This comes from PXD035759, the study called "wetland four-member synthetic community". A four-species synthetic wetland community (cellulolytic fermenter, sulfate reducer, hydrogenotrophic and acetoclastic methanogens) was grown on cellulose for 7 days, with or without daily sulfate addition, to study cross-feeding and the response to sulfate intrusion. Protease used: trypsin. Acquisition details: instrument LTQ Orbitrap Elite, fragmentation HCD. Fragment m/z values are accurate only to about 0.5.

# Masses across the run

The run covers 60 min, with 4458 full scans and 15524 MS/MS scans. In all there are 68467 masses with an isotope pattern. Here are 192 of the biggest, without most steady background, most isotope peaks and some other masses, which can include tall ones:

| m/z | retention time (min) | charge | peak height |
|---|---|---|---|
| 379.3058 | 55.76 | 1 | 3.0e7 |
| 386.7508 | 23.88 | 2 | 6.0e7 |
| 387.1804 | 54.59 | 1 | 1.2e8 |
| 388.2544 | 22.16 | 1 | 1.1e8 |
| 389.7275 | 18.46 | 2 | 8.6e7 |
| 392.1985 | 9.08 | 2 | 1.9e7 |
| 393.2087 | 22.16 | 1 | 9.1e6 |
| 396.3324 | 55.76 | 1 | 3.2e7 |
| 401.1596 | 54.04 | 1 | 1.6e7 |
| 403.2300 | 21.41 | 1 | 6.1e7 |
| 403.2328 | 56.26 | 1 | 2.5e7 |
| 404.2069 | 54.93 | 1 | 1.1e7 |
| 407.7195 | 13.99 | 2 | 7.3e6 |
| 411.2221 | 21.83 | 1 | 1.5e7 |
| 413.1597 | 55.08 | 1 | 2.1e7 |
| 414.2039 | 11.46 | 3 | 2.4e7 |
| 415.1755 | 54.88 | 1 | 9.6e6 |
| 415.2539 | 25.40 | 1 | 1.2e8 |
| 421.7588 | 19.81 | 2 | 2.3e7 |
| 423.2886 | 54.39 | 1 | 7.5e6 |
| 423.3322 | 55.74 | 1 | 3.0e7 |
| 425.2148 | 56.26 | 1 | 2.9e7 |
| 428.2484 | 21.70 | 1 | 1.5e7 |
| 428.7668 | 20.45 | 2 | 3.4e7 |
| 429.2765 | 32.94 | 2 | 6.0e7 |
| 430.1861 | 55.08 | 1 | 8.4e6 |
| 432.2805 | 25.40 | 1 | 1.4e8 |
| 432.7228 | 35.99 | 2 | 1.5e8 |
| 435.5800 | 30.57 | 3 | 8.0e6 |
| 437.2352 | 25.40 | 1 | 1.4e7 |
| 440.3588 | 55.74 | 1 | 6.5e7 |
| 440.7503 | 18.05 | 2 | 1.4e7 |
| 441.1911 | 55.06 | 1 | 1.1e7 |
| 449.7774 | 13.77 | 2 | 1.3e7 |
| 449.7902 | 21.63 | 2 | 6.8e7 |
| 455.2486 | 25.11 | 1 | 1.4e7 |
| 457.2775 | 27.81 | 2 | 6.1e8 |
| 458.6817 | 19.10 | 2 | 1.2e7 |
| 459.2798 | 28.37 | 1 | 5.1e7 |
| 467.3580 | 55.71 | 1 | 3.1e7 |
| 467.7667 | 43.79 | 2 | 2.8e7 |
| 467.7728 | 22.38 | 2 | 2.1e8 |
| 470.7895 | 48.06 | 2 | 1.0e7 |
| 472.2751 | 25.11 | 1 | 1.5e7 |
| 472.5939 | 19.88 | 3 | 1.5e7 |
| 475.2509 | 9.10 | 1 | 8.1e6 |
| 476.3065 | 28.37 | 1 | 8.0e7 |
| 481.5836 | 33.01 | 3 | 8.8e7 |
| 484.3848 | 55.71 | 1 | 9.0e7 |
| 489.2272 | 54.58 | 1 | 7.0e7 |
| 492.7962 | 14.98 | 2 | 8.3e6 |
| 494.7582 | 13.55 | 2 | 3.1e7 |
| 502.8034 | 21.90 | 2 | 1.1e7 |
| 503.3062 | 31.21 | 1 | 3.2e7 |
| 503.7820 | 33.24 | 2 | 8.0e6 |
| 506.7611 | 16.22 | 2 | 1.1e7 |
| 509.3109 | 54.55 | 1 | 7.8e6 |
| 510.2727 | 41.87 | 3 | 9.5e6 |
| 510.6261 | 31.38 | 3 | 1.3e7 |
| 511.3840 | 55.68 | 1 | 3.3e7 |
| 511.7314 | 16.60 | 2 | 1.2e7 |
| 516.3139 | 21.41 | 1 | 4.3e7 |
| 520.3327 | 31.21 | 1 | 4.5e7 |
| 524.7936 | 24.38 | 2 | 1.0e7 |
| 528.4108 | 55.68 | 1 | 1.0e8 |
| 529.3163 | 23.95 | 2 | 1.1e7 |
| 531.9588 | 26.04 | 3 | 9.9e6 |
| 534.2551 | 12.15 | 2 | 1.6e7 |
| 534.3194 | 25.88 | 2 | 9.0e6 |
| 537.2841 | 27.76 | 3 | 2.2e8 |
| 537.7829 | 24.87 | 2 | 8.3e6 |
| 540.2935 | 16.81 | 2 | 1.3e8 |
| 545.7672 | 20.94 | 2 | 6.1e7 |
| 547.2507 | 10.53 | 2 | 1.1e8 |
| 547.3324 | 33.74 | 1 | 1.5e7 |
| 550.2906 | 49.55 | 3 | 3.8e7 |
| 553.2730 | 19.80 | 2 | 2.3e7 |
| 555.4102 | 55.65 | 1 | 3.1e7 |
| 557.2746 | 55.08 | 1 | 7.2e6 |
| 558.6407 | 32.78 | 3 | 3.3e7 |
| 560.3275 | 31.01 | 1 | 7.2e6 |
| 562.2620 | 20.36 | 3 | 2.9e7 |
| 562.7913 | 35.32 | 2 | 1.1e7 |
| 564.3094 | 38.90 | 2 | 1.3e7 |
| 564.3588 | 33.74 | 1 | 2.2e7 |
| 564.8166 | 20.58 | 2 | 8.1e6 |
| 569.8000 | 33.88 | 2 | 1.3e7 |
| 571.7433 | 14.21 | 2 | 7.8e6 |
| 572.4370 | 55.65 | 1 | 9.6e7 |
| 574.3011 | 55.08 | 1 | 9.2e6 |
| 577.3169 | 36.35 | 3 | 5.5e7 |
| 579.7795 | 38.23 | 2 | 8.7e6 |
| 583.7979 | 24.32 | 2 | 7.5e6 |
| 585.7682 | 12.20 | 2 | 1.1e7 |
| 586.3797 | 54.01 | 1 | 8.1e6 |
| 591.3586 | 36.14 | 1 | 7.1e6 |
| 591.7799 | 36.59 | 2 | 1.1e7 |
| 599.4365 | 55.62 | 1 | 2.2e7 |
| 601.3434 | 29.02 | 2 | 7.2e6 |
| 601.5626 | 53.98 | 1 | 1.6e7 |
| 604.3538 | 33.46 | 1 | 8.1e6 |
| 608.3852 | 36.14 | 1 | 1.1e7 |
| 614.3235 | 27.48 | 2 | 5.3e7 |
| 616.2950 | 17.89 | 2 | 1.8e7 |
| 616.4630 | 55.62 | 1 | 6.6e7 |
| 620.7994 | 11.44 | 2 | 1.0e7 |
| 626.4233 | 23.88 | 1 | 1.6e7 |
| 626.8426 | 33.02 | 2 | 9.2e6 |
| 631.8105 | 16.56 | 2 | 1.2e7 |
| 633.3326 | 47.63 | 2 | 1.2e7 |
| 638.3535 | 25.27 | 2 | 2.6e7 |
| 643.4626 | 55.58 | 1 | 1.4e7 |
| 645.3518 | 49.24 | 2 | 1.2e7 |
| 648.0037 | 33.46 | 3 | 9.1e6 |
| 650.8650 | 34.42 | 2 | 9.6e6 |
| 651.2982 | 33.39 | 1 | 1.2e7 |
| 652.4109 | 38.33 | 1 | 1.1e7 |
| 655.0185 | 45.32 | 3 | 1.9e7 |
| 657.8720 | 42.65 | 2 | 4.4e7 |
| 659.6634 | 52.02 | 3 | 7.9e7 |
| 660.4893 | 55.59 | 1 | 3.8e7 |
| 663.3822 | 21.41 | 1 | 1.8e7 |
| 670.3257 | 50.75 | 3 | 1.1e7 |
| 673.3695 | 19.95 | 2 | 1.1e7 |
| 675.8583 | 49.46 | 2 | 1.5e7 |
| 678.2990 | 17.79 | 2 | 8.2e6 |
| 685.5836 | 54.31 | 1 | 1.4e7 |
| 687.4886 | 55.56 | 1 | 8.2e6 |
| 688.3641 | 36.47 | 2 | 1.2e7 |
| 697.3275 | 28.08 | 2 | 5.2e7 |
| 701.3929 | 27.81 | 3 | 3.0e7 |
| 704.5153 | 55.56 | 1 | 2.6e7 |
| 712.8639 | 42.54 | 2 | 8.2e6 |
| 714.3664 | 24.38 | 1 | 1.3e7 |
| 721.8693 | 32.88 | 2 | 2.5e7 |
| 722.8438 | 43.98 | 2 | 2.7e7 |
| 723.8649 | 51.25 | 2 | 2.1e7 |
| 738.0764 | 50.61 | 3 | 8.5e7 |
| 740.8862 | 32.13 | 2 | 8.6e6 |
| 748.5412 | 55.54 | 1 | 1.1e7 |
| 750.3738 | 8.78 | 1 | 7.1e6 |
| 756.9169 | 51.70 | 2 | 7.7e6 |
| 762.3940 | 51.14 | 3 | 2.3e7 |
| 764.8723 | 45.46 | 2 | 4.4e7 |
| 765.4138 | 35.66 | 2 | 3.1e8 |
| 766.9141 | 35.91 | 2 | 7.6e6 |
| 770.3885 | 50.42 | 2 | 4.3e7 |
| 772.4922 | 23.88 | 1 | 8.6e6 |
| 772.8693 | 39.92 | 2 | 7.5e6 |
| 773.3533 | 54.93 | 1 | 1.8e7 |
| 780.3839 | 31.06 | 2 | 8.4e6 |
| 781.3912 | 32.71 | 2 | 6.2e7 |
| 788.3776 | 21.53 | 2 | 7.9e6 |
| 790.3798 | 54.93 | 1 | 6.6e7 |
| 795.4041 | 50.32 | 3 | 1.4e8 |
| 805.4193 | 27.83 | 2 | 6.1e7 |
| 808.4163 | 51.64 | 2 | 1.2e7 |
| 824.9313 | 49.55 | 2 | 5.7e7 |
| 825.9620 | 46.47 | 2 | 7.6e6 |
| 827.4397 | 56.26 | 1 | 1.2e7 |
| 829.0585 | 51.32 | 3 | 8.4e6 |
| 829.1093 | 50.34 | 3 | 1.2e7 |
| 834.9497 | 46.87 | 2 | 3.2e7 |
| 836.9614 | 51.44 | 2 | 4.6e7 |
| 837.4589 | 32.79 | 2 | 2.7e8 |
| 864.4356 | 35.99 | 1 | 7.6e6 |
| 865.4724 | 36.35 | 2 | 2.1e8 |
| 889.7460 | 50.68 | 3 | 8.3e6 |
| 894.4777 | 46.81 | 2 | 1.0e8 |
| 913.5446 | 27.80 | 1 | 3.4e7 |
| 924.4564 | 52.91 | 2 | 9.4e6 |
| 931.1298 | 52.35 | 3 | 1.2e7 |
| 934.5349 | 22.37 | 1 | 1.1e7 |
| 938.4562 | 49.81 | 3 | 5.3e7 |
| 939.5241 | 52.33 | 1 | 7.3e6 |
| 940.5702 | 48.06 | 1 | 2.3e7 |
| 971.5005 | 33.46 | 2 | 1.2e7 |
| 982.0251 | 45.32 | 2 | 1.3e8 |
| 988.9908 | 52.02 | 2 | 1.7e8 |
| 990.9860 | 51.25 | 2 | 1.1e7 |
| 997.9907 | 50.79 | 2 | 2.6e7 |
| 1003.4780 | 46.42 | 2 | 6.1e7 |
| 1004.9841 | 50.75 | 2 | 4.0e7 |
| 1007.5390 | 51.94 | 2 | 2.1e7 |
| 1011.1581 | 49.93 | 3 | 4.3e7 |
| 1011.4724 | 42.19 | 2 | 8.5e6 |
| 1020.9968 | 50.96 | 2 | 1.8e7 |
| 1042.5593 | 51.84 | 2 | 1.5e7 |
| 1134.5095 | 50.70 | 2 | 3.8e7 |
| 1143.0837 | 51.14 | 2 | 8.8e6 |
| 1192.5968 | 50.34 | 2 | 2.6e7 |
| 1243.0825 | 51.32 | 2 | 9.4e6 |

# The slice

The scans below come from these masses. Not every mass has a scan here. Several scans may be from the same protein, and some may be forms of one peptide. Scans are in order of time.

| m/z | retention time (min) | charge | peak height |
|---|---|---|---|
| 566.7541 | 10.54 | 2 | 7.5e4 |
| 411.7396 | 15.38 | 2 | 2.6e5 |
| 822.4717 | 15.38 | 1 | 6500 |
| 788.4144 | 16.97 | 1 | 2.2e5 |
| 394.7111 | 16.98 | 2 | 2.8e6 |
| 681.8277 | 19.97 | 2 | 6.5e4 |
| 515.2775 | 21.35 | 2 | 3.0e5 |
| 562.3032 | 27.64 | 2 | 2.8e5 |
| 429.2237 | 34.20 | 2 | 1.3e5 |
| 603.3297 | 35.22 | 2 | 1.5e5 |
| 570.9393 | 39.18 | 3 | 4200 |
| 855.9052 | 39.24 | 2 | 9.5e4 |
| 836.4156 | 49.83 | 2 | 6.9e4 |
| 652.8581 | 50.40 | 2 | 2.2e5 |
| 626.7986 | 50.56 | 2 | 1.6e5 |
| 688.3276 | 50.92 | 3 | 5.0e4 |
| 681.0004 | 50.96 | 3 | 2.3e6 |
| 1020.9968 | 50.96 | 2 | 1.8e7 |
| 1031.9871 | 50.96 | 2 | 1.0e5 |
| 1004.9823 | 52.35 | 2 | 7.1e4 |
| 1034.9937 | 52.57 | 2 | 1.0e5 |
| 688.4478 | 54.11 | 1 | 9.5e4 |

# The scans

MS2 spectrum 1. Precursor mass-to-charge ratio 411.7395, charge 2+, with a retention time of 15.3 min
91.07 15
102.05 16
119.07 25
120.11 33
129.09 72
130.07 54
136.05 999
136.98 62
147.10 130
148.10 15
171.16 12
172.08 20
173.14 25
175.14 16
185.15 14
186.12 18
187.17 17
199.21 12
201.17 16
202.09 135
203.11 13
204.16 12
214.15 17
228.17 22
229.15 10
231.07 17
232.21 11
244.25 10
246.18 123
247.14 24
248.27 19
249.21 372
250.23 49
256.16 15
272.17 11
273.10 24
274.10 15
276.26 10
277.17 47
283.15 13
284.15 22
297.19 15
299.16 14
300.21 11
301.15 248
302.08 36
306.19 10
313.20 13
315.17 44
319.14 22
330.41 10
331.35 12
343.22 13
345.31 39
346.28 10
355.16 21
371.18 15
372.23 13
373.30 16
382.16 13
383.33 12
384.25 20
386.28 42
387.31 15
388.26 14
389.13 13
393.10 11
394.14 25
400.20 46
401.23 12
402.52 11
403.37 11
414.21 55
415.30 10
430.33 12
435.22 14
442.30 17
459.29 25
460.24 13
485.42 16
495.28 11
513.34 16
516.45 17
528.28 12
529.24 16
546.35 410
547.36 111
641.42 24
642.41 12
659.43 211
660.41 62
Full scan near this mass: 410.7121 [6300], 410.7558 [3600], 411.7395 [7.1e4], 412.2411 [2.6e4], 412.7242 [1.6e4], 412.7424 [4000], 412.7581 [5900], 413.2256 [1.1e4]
Ions assigned:
y1-H2O+: 129.09
y1+: 147.10
y2-H2O+: 228.17
y2+: 246.18
a2+: 249.21
b2+: 277.17
y3+: 345.31
y4+: 459.29
y5+: 546.35
y5+ iso1: 547.36
y6-H2O+: 641.42
y6+: 659.43
y6+ iso1: 660.41
Sequences that fit: {"YLSNVVK": 0.99}
From: Peptidase M16 domain protein (Ccel_2447, B8I611)

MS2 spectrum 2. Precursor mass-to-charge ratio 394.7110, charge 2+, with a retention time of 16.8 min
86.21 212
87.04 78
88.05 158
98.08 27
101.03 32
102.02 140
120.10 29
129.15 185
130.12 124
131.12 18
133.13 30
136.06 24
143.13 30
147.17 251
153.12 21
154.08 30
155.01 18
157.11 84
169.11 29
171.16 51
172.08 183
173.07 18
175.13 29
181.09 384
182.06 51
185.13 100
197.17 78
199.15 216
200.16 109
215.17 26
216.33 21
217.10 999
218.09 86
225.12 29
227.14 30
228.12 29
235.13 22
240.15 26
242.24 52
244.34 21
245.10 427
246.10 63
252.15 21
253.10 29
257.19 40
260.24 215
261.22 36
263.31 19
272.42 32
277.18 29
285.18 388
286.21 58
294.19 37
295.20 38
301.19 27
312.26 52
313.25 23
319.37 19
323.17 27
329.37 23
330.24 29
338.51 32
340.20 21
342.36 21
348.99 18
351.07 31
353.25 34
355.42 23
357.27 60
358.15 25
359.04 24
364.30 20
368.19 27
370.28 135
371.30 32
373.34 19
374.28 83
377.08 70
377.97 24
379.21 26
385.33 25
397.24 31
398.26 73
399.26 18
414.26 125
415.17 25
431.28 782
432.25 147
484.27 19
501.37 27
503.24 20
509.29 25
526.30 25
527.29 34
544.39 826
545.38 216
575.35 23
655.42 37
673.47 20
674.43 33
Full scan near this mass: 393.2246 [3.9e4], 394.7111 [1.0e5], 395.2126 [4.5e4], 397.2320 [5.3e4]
Ions assigned:
imm L/I: 86.21
a1+: 88.05
y1-H2O+: 129.15
y1+: 147.17
a2+: 217.10
b2-H2O+: 227.14
y2-H2O+: 242.24
b2+: 245.10
y2+: 260.24
a3+: 330.24
b3-H2O+: 340.20
y3-NH3+: 357.27
y3+: 374.28
b4-H2O+: 397.24
y4-NH3+: 414.26
y4+: 431.28
y4+ iso1: 432.25
y5+: 544.39
y5+ iso1: 545.38
y6-H2O+: 655.42
y6+: 673.47
Sequences that fit: {"DELGNLK": 0.99}
From: Peptidase M16 domain protein (Ccel_2447, B8I611)

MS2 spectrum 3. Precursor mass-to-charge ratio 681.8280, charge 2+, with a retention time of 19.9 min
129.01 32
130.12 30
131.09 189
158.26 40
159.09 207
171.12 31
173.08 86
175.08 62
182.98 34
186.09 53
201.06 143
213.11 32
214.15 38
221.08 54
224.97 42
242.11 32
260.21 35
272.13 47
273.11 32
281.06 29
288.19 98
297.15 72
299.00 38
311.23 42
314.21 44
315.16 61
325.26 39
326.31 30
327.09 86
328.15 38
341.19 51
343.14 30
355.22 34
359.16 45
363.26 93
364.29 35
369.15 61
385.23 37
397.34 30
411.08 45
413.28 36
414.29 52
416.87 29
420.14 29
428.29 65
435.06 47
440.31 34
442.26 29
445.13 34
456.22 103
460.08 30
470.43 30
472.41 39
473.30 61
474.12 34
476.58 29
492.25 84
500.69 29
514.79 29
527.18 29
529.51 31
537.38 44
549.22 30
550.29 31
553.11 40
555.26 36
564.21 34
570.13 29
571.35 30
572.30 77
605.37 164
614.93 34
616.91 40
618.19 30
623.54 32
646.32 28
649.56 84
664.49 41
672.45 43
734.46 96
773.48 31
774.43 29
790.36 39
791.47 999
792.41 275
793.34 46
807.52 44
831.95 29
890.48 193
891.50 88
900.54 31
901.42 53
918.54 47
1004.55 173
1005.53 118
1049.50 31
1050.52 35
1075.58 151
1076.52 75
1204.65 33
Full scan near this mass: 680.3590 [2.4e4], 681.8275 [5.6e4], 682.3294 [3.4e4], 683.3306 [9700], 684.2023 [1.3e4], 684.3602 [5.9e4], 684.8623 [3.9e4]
Ions assigned:
a2+: 131.09
b2+: 159.09
y1+: 175.08
a3+: 260.21
b3+: 288.19
b4-H2O+: 341.19
b4+: 359.16
y3+: 363.26
b5-NH3+: 456.22
b5+: 473.30
y4+: 492.25
b6-NH3+: 555.26
b6+: 572.30
y5+: 605.37
y6+: 734.46
y7-H2O+: 773.48
y7+: 791.47
y7+ iso1: 792.41
y8+: 890.48
y8+ iso1: 891.50
y9+: 1004.55
y9+ iso1: 1005.53
y10+: 1075.58
y10+ iso1: 1076.52
y11+: 1204.65
Sequences that fit: {"SAEANVGEIESTR": 0.99}
From: Peptidase M16 domain protein (Ccel_2447, B8I611)

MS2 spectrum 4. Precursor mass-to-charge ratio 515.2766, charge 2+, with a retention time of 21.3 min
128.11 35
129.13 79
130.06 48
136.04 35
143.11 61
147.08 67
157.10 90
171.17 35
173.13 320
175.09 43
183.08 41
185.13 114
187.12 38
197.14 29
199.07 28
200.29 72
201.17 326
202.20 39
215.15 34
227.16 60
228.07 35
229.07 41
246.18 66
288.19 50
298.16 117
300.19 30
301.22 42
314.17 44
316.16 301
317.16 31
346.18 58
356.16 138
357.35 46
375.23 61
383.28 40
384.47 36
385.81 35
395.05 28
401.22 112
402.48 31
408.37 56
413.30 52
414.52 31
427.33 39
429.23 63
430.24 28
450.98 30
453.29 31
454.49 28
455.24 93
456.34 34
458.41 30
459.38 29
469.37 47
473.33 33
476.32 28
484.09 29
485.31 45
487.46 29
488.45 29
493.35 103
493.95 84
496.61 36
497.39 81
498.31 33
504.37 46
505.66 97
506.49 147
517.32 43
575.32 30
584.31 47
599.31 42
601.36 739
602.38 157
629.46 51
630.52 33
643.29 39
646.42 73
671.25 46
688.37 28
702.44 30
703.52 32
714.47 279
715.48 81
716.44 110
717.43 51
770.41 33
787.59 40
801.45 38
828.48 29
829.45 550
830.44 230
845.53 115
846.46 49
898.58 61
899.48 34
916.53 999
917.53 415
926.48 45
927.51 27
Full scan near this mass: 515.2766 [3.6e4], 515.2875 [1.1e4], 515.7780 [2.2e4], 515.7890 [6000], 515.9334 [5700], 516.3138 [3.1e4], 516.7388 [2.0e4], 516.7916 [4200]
Ions assigned:
y1-H2O+: 129.13
y1+: 147.08
a2+: 173.13
b2-H2O+: 183.08
b2+: 201.17
y2+: 246.18
a3+: 288.19
b3-H2O+: 298.16
b3+: 316.16
y3+: 375.23
b4+: 429.23
y4+: 504.37
precursor-H2O++: 506.49
y5-NH3+: 584.31
y5+: 601.36
y5+ iso1: 602.38
y6+: 714.47
y6+ iso1: 715.48
y7+: 829.45
y7+ iso1: 830.44
y8+: 916.53
y8+ iso1: 917.53
Sequences that fit: {"ISDLPEEVK": 0.99}
From: Peptidase M16 domain protein (Ccel_2447, B8I611)

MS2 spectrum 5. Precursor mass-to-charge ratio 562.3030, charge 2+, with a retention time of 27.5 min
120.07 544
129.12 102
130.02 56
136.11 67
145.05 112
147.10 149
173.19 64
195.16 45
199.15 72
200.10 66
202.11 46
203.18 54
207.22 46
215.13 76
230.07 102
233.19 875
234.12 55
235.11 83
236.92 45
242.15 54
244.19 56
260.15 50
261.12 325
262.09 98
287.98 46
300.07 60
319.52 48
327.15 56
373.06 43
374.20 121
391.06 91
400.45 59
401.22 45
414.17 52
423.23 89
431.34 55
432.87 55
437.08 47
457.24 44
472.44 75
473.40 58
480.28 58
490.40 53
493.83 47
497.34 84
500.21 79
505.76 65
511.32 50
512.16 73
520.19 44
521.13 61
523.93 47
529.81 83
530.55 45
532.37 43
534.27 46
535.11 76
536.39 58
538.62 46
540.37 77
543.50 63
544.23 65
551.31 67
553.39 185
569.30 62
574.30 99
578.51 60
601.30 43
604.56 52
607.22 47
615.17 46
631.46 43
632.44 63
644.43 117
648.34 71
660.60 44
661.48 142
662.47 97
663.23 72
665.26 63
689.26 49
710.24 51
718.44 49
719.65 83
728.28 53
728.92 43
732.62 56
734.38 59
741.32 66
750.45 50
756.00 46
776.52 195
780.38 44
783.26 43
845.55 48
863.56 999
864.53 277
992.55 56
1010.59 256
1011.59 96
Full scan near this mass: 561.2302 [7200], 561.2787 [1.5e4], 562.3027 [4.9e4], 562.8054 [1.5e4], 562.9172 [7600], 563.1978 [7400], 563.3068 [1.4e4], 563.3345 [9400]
Ions assigned:
imm F: 120.07
y1-H2O+: 129.12
y1+: 147.10
a2+: 233.19
b2+: 261.12
y3+: 374.20
y4+: 473.40
b5-H2O+: 532.37
precursor-H2O++: 553.39
y5+: 574.30
y6-NH3+: 644.43
y6+: 661.48
b7+: 750.45
y7+: 776.52
y8-H2O+: 845.55
y8+: 863.56
b8+: 864.53
y9-H2O+: 992.55
y9+: 1010.59
y9+ iso1: 1011.59
Sequences that fit: {"LFSDSTVNIK": 0.99}
From: Adhesin domain-containing protein (Ccel_0501, B8I6J1)

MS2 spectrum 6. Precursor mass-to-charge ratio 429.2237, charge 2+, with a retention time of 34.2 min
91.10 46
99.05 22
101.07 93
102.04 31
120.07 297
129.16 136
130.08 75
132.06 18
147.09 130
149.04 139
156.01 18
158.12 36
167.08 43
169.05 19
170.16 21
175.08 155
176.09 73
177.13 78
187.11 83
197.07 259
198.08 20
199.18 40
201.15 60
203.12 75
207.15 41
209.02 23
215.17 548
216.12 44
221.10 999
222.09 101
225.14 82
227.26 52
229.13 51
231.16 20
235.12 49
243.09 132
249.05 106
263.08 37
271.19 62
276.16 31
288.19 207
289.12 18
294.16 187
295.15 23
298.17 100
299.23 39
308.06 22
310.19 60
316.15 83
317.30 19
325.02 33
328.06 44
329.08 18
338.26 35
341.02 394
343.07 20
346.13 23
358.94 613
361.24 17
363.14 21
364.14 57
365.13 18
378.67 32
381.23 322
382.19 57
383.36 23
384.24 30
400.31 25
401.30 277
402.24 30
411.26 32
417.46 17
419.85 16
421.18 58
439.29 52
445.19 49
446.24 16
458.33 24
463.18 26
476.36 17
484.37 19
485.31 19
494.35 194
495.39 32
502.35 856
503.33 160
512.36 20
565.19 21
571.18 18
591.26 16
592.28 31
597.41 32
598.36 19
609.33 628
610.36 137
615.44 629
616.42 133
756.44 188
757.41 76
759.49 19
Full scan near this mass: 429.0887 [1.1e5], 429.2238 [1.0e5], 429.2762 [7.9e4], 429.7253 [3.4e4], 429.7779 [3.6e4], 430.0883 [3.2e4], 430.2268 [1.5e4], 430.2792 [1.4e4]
Ions assigned:
imm F: 120.07
y1-H2O+: 129.16
y1+: 147.09
a2+: 221.10
b2+: 249.05
y2-H2O+: 276.16
y2+: 294.16
b3-H2O+: 346.13
y3+: 381.23
y3+ iso1: 382.19
y4+: 494.35
y4+ iso1: 495.39
y5-NH3+: 592.28
y5+: 609.33
y5+ iso1: 610.36
y6+: 756.44
y6+ iso1: 757.41
Sequences that fit: {"TFDISFK": 0.99}
From: Peptidase M16 domain protein (Ccel_2447, B8I611)

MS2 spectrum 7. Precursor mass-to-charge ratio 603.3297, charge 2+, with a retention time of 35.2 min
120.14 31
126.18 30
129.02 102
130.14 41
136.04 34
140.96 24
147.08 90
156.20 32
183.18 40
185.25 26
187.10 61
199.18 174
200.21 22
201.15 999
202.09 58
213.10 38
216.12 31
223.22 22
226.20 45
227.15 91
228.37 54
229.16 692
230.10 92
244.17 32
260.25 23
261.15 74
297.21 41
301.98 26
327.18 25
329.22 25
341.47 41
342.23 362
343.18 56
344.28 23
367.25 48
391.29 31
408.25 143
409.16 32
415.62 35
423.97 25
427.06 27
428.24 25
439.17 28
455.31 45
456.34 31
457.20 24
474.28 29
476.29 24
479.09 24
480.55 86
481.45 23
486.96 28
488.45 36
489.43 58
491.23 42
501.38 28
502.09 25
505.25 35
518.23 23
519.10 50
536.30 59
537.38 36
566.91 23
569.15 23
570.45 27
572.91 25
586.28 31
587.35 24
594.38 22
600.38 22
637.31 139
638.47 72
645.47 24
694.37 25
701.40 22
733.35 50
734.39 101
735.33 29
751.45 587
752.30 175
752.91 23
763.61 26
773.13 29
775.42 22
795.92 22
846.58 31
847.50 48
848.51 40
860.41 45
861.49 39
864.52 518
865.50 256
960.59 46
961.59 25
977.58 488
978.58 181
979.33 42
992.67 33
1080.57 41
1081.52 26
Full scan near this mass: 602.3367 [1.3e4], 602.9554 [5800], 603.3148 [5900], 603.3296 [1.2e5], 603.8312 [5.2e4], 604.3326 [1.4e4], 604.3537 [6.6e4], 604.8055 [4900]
Ions assigned:
imm F: 120.14
y1-H2O+: 129.02
y1+: 147.08
a2+: 201.15
b2+: 229.16
y2-NH3+: 244.17
y2+: 261.15
b3+: 342.23
y3+: 408.25
y3+ iso1: 409.16
b4+: 455.31
y8-H2O++: 480.55
y4+: 536.30
y5+: 637.31
y5+ iso1: 638.47
y6-H2O+: 733.35
y6-NH3+: 734.39
y6-NH3+ iso1: 735.33
y6+: 751.45
y6+ iso1: 752.30
y7-NH3+: 847.50
y7+: 864.52
y7+ iso1: 865.50
y8-NH3+: 960.59
y8-NH3+ iso1: 961.59
y8+: 977.58
y8+ iso1: 978.58
Sequences that fit: {"DILLNTQFNK": 0.99}
From: Peptidase M16 domain protein (Ccel_2447, B8I611)

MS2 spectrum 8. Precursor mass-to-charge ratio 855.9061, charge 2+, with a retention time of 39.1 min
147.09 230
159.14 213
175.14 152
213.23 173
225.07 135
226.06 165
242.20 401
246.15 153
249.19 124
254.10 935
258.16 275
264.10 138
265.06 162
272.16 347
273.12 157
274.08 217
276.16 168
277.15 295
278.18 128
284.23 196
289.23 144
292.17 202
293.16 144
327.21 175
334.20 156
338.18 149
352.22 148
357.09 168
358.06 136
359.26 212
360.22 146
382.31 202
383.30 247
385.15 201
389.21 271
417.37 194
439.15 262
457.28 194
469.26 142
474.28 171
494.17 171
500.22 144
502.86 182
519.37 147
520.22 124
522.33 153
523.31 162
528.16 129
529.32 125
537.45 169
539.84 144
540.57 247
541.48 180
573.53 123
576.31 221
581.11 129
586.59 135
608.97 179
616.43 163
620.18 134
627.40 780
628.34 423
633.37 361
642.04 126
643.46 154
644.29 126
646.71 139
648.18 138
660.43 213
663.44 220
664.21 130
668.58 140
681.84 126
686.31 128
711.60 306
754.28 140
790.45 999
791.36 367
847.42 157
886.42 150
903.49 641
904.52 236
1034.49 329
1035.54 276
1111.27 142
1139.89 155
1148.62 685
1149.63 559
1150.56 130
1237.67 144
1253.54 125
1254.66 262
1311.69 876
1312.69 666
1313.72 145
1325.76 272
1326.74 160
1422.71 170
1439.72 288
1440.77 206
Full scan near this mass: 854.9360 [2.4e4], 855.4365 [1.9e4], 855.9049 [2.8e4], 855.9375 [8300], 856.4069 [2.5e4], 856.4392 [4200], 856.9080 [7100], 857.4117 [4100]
Ions assigned:
y1+: 147.09
b2+: 159.14
b3+: 272.16
y2+: 276.16
b4-H2O+: 382.31
b4-NH3+: 383.30
y3+: 439.15
y4-H2O+: 522.33
y4-NH3+: 523.31
y5+: 627.40
y5+ iso1: 628.34
b6-NH3+: 660.43
y6+: 790.45
y6+ iso1: 791.36
y7+: 903.49
y8+: 1034.49
y8+ iso1: 1035.54
y9+: 1148.62
y9+ iso1: 1149.63
b11-H2O+: 1254.66
y10+: 1311.69
y10+ iso1: 1312.69
y11-NH3+: 1422.71
y11+: 1439.72
y11+ iso1: 1440.77
Sequences that fit: {"GTIQYNMLYSTYEK": 0.99}
From: Peptidase M16 domain protein (Ccel_2447, B8I611)

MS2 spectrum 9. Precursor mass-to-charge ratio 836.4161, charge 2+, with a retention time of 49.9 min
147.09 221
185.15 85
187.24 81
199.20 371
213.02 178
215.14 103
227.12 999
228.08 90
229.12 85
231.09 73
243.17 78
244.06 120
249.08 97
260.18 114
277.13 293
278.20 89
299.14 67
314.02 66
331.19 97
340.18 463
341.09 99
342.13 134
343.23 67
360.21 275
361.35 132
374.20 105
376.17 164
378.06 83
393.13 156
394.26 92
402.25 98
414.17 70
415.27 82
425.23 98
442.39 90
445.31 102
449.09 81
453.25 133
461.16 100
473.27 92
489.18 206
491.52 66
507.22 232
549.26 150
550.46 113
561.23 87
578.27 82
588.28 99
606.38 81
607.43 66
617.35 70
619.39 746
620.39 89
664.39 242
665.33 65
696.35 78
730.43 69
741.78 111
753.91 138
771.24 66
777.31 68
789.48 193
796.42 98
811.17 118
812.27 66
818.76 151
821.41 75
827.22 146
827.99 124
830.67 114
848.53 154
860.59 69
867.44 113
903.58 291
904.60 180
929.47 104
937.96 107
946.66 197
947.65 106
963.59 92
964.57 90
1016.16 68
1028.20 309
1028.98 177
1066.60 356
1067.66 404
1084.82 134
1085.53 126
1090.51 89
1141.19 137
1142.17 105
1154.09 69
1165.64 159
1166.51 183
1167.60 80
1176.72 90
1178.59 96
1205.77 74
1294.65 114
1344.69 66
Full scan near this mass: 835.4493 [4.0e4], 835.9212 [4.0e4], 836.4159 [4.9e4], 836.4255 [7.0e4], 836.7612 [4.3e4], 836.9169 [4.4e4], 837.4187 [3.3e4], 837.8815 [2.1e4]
Ions assigned:
y1+: 147.09
b2-H2O+: 213.02
b2+: 231.09
b3-H2O+: 360.21
b3+: 378.06
y3+: 393.13
b4-H2O+: 489.18
b4+: 507.22
a5+: 578.27
b5-H2O+: 588.28
b5+: 606.38
y5+: 619.39
y5+ iso1: 620.39
y7+: 789.48
y8+: 903.58
y8+ iso1: 904.60
y9+: 1066.60
y10+: 1165.64
y11+: 1294.65
Sequences that fit: {"ETFEVYNGLPEFVK": 0.99}
From: Peptidase M16 domain protein (Ccel_2447, B8I611)

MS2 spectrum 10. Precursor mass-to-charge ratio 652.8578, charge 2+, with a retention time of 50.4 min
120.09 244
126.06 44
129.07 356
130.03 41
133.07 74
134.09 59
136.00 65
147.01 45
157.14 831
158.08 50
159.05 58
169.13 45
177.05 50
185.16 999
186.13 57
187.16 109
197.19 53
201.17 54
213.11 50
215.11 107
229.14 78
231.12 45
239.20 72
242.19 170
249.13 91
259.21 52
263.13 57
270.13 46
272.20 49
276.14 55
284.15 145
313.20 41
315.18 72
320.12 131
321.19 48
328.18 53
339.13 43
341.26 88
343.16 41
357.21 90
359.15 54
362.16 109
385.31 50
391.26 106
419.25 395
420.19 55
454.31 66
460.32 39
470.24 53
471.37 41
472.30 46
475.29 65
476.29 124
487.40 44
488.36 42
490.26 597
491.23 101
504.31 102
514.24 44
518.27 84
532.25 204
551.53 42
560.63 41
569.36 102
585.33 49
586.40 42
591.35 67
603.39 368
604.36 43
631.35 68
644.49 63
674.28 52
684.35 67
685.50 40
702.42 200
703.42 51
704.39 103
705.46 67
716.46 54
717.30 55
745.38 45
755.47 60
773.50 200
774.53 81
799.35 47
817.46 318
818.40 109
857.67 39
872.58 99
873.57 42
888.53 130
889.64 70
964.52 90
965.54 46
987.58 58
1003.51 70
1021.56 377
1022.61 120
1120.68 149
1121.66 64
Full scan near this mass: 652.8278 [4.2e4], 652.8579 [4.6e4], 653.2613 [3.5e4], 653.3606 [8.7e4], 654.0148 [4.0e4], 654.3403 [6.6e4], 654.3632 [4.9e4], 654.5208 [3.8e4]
Ions assigned:
imm F: 120.09
y1+: 134.09
a2+: 157.14
b2+: 185.16
y2-H2O+: 231.12
y2+: 249.13
b3+: 284.15
a4+: 313.20
b4+: 341.26
y3+: 362.16
a5+: 460.32
b5-H2O+: 470.24
y4+: 490.26
y4+ iso1: 491.23
y5+: 603.39
y5+ iso1: 604.36
y6+ or b7+: 702.42
y7-H2O+: 799.35
y7+: 817.46
y7+ iso1: 818.40
y8+: 964.52
y8+ iso1: 965.54
y9-H2O+: 1003.51
y9+: 1021.56
y9+ iso1: 1022.61
y10+: 1120.68
y10+ iso1: 1121.66
Sequences that fit: {"ALVGFDVIKLDD": 0.99}
From: Peptidase M16 domain protein (Ccel_2447, B8I611)

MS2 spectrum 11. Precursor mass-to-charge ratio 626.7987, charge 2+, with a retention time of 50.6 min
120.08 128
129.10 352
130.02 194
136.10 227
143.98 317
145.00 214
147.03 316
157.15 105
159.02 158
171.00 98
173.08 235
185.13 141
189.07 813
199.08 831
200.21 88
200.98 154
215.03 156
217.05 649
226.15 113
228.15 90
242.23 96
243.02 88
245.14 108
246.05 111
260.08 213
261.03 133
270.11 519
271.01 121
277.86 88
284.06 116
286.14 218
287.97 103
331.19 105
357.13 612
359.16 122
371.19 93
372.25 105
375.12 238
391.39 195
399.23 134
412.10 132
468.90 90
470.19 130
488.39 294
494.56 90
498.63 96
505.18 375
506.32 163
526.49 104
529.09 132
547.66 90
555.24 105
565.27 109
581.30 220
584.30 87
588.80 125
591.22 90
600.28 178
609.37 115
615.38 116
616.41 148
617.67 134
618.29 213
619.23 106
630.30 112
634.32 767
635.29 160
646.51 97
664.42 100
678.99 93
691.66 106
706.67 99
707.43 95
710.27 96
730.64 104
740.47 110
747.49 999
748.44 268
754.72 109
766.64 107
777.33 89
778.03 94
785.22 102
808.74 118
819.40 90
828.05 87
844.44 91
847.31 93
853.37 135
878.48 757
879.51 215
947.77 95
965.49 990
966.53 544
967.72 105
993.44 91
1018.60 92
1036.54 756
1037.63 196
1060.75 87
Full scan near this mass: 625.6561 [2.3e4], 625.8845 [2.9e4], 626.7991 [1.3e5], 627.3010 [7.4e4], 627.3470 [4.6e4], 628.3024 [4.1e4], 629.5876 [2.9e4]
Ions assigned:
y1-H2O+: 129.10
y1+: 147.03
a2+: 189.07
b2-H2O+: 199.08
b2+: 217.05
y2-H2O+: 242.23
a3+: 260.08
b3-H2O+: 270.11
b4-H2O+: 357.13
b4+: 375.12
y3+: 391.39
y4+: 505.18
y4+ iso1: 506.32
y5+: 634.32
y5+ iso1: 635.29
y6+: 747.49
y6+ iso1: 748.44
y7+: 878.48
y7+ iso1: 879.51
y8+: 965.49
y8+ iso1: 966.53
b9+: 993.44
y9+: 1036.54
y9+ iso1: 1037.63
Sequences that fit: {"DTASMLENMLK": 0.99}
From: Peptidase M16 domain protein (Ccel_2447, B8I611)

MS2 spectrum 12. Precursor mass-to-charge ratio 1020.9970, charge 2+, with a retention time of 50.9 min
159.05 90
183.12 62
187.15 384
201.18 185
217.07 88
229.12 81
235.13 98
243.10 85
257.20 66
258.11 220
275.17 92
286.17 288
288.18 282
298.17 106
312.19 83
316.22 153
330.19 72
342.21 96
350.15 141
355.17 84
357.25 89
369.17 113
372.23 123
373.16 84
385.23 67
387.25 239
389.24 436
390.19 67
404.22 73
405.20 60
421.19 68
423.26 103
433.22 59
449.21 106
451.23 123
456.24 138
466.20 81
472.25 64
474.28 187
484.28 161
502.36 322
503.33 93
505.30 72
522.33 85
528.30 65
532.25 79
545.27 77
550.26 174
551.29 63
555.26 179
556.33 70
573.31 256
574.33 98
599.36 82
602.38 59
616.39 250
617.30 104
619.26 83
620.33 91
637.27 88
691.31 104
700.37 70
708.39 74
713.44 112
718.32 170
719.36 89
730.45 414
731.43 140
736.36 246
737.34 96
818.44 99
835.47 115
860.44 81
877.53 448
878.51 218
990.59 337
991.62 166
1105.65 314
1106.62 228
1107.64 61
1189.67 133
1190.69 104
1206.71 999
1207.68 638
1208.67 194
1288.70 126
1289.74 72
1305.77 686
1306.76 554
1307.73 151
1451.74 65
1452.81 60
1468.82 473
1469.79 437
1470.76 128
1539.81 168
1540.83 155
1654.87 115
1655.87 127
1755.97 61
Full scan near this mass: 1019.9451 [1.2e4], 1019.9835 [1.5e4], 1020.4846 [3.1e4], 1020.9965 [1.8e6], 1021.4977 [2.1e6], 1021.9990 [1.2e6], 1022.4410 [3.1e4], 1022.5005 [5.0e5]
Ions assigned:
a2+: 159.05
b2+: 187.15
y2-H2O+: 257.20
a3+ or y2-NH3+: 258.11
y2+: 275.17
b3+: 286.17
b4-H2O+: 369.17
y3-NH3+: 372.23
b4+: 387.25
y3+: 389.24
y3+ iso1: 390.19
a5+: 474.28
b5-H2O+: 484.28
y4+: 502.36
y4+ iso1: 503.33
a6+: 545.27
b6-H2O+: 555.26
b6+: 573.31
b6+ iso1: 574.33
y5-NH3+: 599.36
y5+: 616.39
y5+ iso1: 617.30
a7+: 708.39
y6-NH3+: 713.44
b7-H2O+: 718.32
b7-H2O+ iso1: 719.36
y6+: 730.45
y6+ iso1: 731.43
b7+: 736.36
b7+ iso1: 737.34
b8+: 835.47
y7-NH3+: 860.44
y7+: 877.53
y8+: 990.59
y8+ iso1: 991.62
y9+: 1105.65
y9+ iso1: 1106.62
y10-NH3+: 1189.67
y10-NH3+ iso1: 1190.69
y10+: 1206.71
y10+ iso1: 1207.68
y11-NH3+: 1288.70
y11-NH3+ iso1: 1289.74
y11+: 1305.77
y11+ iso1: 1306.76
y12-NH3+: 1451.74
y12-NH3+ iso1: 1452.81
y12+: 1468.82
y12+ iso1: 1469.79
y13+: 1539.81
y13+ iso1: 1540.83
y14+: 1654.87
y14+ iso1: 1655.87
y15+: 1755.97
Sequences that fit: {"GEVTDAYVTDLFNNLNQK": 0.99}
From: Peptidase M16 domain protein (Ccel_2447, B8I611)

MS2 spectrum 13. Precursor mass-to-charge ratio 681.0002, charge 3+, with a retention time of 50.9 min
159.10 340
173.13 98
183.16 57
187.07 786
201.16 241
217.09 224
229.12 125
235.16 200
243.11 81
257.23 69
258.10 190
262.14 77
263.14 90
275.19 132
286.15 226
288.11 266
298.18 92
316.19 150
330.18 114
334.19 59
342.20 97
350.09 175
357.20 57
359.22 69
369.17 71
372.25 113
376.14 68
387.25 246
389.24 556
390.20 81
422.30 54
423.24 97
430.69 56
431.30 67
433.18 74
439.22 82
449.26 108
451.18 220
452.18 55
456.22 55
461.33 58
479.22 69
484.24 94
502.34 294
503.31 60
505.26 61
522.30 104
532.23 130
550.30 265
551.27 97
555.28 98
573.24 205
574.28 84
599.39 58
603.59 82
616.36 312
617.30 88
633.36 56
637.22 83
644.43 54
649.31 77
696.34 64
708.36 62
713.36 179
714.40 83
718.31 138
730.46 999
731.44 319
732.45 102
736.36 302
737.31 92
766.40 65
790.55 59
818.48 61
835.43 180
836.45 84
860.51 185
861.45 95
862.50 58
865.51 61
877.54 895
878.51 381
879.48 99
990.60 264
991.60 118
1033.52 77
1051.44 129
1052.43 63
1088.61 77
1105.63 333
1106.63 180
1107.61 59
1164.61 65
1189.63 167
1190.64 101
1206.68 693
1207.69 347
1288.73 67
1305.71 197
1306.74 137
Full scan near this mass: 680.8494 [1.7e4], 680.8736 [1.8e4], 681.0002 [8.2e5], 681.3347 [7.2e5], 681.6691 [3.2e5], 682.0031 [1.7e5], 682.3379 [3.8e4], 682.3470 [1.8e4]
Same neutral mass as scan 12, at another charge and at about the same time. The peaks in common include that scan's y4+, y5+, y6+, y7+, y8+, y9+, y10+ and y11+.
Ions assigned:
a2+: 159.10
b2+: 187.07
y2-H2O+: 257.23
a3+ or y2-NH3+: 258.10
y2+: 275.19
b3+: 286.15
a4+: 359.22
b4-H2O+: 369.17
y3-NH3+: 372.25
b4+: 387.25
y3+: 389.24
y3+ iso1: 390.20
b5-H2O+ or y4-H2O+: 484.24
y4+: 502.34
y4+ iso1: 503.31
b6-H2O+: 555.28
b6+: 573.24
b6+ iso1: 574.28
y5-NH3+: 599.39
y5+: 616.36
y5+ iso1: 617.30
y11-H2O++: 644.43
a7+: 708.36
b13++ or y6-NH3+: 713.36
b7-H2O+: 718.31
y6+: 730.46
y6+ iso1: 731.44
b7+: 736.36
b7+ iso1: 737.31
b8+: 835.43
b8+ iso1: 836.45
y7-NH3+: 860.51
y7-NH3+ iso1: 861.45
y7+: 877.54
y8+: 990.60
y8+ iso1: 991.60
b10-H2O+: 1033.52
b10+: 1051.44
b10+ iso1: 1052.43
y9-NH3+: 1088.61
y9+: 1105.63
y9+ iso1: 1106.63
b11+: 1164.61
y10-NH3+: 1189.63
y10-NH3+ iso1: 1190.64
y10+: 1206.68
y10+ iso1: 1207.69
y11-NH3+: 1288.73
y11+: 1305.71
y11+ iso1: 1306.74
Sequences that fit: {"GEVTDAYVTDLFNNLNQK": 0.99}
From: Peptidase M16 domain protein (Ccel_2447, B8I611)

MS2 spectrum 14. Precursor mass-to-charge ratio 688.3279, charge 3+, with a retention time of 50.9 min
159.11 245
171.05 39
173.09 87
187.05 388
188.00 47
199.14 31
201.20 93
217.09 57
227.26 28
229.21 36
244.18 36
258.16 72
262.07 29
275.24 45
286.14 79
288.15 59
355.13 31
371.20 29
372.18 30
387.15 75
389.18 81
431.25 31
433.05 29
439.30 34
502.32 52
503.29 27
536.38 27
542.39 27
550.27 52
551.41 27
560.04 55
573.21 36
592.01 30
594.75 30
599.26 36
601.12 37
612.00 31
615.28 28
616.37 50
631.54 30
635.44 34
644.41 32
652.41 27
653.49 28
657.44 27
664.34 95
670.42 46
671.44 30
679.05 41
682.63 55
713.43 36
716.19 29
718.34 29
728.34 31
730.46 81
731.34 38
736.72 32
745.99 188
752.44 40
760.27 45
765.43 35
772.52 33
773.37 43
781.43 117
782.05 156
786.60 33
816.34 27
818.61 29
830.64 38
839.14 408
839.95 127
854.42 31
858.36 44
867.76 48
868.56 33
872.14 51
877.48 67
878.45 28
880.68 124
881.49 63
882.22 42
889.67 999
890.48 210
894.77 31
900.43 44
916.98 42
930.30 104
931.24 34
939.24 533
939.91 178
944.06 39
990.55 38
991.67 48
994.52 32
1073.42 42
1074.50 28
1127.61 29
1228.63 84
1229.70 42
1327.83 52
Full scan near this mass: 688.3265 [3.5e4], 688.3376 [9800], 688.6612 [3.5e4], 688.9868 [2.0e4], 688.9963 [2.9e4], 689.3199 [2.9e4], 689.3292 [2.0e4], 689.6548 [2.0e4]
Compared with scan 12, this peptide measures about 21.98 Da heavier. The peaks in common include that scan's b4+, b6+, y2+, y3+, y5+, y6+, y7+ and y8+. Shifted by that mass: scan 12's y9+ to 1127.61, y10+ to 1228.63.
Ions assigned:
a2+: 159.11
b2+: 187.05
y2+: 275.24
b3+: 286.14
y3-H2O+: 371.20
y3-NH3+: 372.18
b4+: 387.15
y3+: 389.18
b6+: 573.21
y5+: 616.37
y11++: 664.34
b7-H2O+: 718.34
y6+: 730.46
y6+ iso1: 731.34
y12++: 745.99
y13++ or b14++: 781.43
y14++: 839.14
y7+: 877.48
y7+ iso1: 878.45
y15-H2O++: 880.68
y15++: 889.67
y16-H2O++ or y16-NH3++: 930.30
y16++: 939.24
y8+: 990.55
b10+: 1073.42
b10+ iso1: 1074.50
y9+: 1127.61
y10+: 1228.63
y10+ iso1: 1229.70
Sequences that fit: {"GEVTDAYVTDLFNNLNQK and a sodium ion in place of a proton (+21.982 Da), position not fixed by the fragments": 0.90}
From: Peptidase M16 domain protein (Ccel_2447, B8I611)

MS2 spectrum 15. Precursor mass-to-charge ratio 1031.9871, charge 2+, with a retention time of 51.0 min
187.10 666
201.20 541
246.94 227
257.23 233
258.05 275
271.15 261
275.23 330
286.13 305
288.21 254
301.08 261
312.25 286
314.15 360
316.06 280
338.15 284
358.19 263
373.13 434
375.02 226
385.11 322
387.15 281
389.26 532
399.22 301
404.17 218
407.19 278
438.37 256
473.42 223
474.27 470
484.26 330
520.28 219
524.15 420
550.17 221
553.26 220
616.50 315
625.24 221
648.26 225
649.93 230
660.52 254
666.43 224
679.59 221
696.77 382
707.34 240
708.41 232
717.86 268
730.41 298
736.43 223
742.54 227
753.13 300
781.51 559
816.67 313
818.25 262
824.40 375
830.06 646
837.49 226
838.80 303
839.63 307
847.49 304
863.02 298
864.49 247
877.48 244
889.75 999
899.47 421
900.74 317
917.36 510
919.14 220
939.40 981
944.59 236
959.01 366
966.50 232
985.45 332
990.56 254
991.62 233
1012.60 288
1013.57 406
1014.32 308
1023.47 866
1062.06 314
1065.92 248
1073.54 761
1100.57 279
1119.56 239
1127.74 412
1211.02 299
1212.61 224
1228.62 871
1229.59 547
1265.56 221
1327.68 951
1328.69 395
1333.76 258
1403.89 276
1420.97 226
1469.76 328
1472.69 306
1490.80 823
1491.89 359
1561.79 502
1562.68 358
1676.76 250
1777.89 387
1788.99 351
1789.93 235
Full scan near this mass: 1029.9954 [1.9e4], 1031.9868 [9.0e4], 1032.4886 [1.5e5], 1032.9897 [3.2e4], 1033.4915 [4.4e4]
Same neutral mass as scan 14, at another charge and at about the same time. Recurring here: that scan's y3+, y5+, y6+, y7+, y8+, y9+, y10+ and y15++.
Ions assigned:
b2+: 187.10
y2-H2O+: 257.23
a3+ or y2-NH3+: 258.05
y2+: 275.23
b3+: 286.13
b4+: 387.15
y3+: 389.26
a5+: 474.27
b5-H2O+ or y4-H2O+: 484.26
y5+: 616.50
y6+: 730.41
b7+: 736.43
y13++: 781.51
y7+: 877.48
y15++: 889.75
y8+: 990.56
b10+: 1073.54
y9+: 1127.74
y10+: 1228.62
y10+ iso1: 1229.59
y11+: 1327.68
y11+ iso1: 1328.69
b12+: 1333.76
y12+: 1490.80
y12+ iso1: 1491.89
y13+: 1561.79
y13+ iso1: 1562.68
y14+: 1676.76
y15+: 1777.89
b16+: 1788.99
b16+ iso1: 1789.93
Sequences that fit: {"GEVTDAYVTDLFNNLNQK plus a sodium ion in place of a proton (+21.982 Da), site not determined": 0.90}
From: Peptidase M16 domain protein (Ccel_2447, B8I611)

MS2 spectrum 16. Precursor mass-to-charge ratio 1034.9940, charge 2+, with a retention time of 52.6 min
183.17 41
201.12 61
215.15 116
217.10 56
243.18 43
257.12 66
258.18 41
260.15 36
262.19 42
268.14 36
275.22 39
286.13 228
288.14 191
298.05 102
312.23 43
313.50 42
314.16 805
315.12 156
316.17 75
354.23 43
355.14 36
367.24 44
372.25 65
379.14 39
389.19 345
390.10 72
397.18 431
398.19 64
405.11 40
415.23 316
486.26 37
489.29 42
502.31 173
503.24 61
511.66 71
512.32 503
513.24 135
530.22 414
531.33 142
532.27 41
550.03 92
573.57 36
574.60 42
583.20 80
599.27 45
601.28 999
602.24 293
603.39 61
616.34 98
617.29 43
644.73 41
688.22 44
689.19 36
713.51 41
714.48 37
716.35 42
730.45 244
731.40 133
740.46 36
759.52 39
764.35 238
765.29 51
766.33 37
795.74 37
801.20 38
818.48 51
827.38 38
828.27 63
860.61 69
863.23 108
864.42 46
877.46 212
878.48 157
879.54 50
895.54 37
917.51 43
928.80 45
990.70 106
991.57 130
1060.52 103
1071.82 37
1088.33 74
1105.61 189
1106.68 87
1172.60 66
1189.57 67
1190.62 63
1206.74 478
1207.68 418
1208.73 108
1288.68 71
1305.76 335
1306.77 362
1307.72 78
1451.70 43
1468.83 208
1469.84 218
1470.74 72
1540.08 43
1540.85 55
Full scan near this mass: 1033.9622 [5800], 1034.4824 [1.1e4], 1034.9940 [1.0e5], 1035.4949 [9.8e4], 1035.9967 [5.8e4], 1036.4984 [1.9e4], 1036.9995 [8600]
Compared with scan 12, the neutral mass is about 27.99 Da heavier. The peaks in common include that scan's y5+, y6+, y7+, y8+, y9+, y10+, y11+ and y12+. Shifted by that mass: scan 12's b2+ to 215.15, b3+ to 314.16, b4+ to 415.23, b6+ to 601.28, b7+ to 764.35.
Ions assigned:
b2+: 215.15
y2-H2O+: 257.12
y2+: 275.22
a3+: 286.13
b3+: 314.16
y3-NH3+: 372.25
y3+: 389.19
y3+ iso1: 390.10
b4-H2O+: 397.18
b4+: 415.23
y4+: 502.31
y4+ iso1: 503.24
b5-H2O+: 512.32
b5-H2O+ iso1: 513.24
b5+: 530.22
b5+ iso1: 531.33
b6-H2O+: 583.20
y5-NH3+: 599.27
b6+: 601.28
b6+ iso1: 602.24
y5+: 616.34
y5+ iso1: 617.29
y6+: 730.45
y6+ iso1: 731.40
b7+: 764.35
b7+ iso1: 765.29
b8+: 863.23
b8+ iso1: 864.42
y7+: 877.46
y8+: 990.70
y9+: 1105.61
y9+ iso1: 1106.68
y10-NH3+: 1189.57
y10-NH3+ iso1: 1190.62
y10+: 1206.74
y10+ iso1: 1207.68
y11-NH3+: 1288.68
y11+: 1305.76
y12-NH3+: 1451.70
y12+: 1468.83
y12+ iso1: 1469.84
Sequences that fit: {"(fo)-GEVTDAYVTDLFNNLNQK": 0.90}
From: Peptidase M16 domain protein (Ccel_2447, B8I611)

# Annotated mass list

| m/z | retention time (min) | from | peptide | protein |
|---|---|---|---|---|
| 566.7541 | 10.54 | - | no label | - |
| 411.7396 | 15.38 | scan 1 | YLSNVVK | Peptidase M16 domain protein (B8I611) |
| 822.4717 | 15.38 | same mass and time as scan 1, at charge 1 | YLSNVVK | Peptidase M16 domain protein (B8I611) |
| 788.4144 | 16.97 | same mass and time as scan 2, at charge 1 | DELGNLK | Peptidase M16 domain protein (B8I611) |
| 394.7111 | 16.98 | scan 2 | DELGNLK | Peptidase M16 domain protein (B8I611) |
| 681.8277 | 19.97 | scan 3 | SAEANVGEIESTR | Peptidase M16 domain protein (B8I611) |
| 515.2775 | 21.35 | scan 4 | ISDLPEEVK | Peptidase M16 domain protein (B8I611) |
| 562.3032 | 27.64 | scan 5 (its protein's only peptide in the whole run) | LFSDSTVNIK | Adhesin domain-containing protein (B8I6J1) (rests on one peptide) |
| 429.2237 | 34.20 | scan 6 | TFDISFK | Peptidase M16 domain protein (B8I611) |
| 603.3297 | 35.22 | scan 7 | DILLNTQFNK | Peptidase M16 domain protein (B8I611) |
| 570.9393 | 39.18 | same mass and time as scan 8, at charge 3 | GTIQYNMLYSTYEK | Peptidase M16 domain protein (B8I611) |
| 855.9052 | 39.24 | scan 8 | GTIQYNMLYSTYEK | Peptidase M16 domain protein (B8I611) |
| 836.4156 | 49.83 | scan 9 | ETFEVYNGLPEFVK | Peptidase M16 domain protein (B8I611) |
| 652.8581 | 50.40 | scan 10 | ALVGFDVIKLDD | Peptidase M16 domain protein (B8I611) |
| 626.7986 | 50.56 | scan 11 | DTASMLENMLK | Peptidase M16 domain protein (B8I611) |
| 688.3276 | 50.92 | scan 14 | GEVTDAYVTDLFNNLNQK and a sodium ion in place of a proton (+21.982 Da), position not fixed by the fragments | Peptidase M16 domain protein (B8I611) |
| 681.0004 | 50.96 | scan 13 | GEVTDAYVTDLFNNLNQK | Peptidase M16 domain protein (B8I611) |
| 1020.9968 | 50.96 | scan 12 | GEVTDAYVTDLFNNLNQK | Peptidase M16 domain protein (B8I611) |
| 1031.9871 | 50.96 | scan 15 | GEVTDAYVTDLFNNLNQK plus a sodium ion in place of a proton (+21.982 Da), site not determined | Peptidase M16 domain protein (B8I611) |
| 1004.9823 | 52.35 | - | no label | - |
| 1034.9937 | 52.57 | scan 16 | (fo)-GEVTDAYVTDLFNNLNQK | Peptidase M16 domain protein (B8I611) |
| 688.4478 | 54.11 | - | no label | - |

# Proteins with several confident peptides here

- Scans 1, 2, 3, 4, 6, 7, 8, 9, 10, 11, 12, 13, 14, 15 and 16: 11 peptides of Peptidase M16 domain protein (Ccel_2447, B8I611). These scans cover residues 83-89, 401-407, 555-563, 579-591, 625-631, 677-686, 822-835, 890-903, 966-976, 1097-1108 and 1116-1133 of its 1137 residues.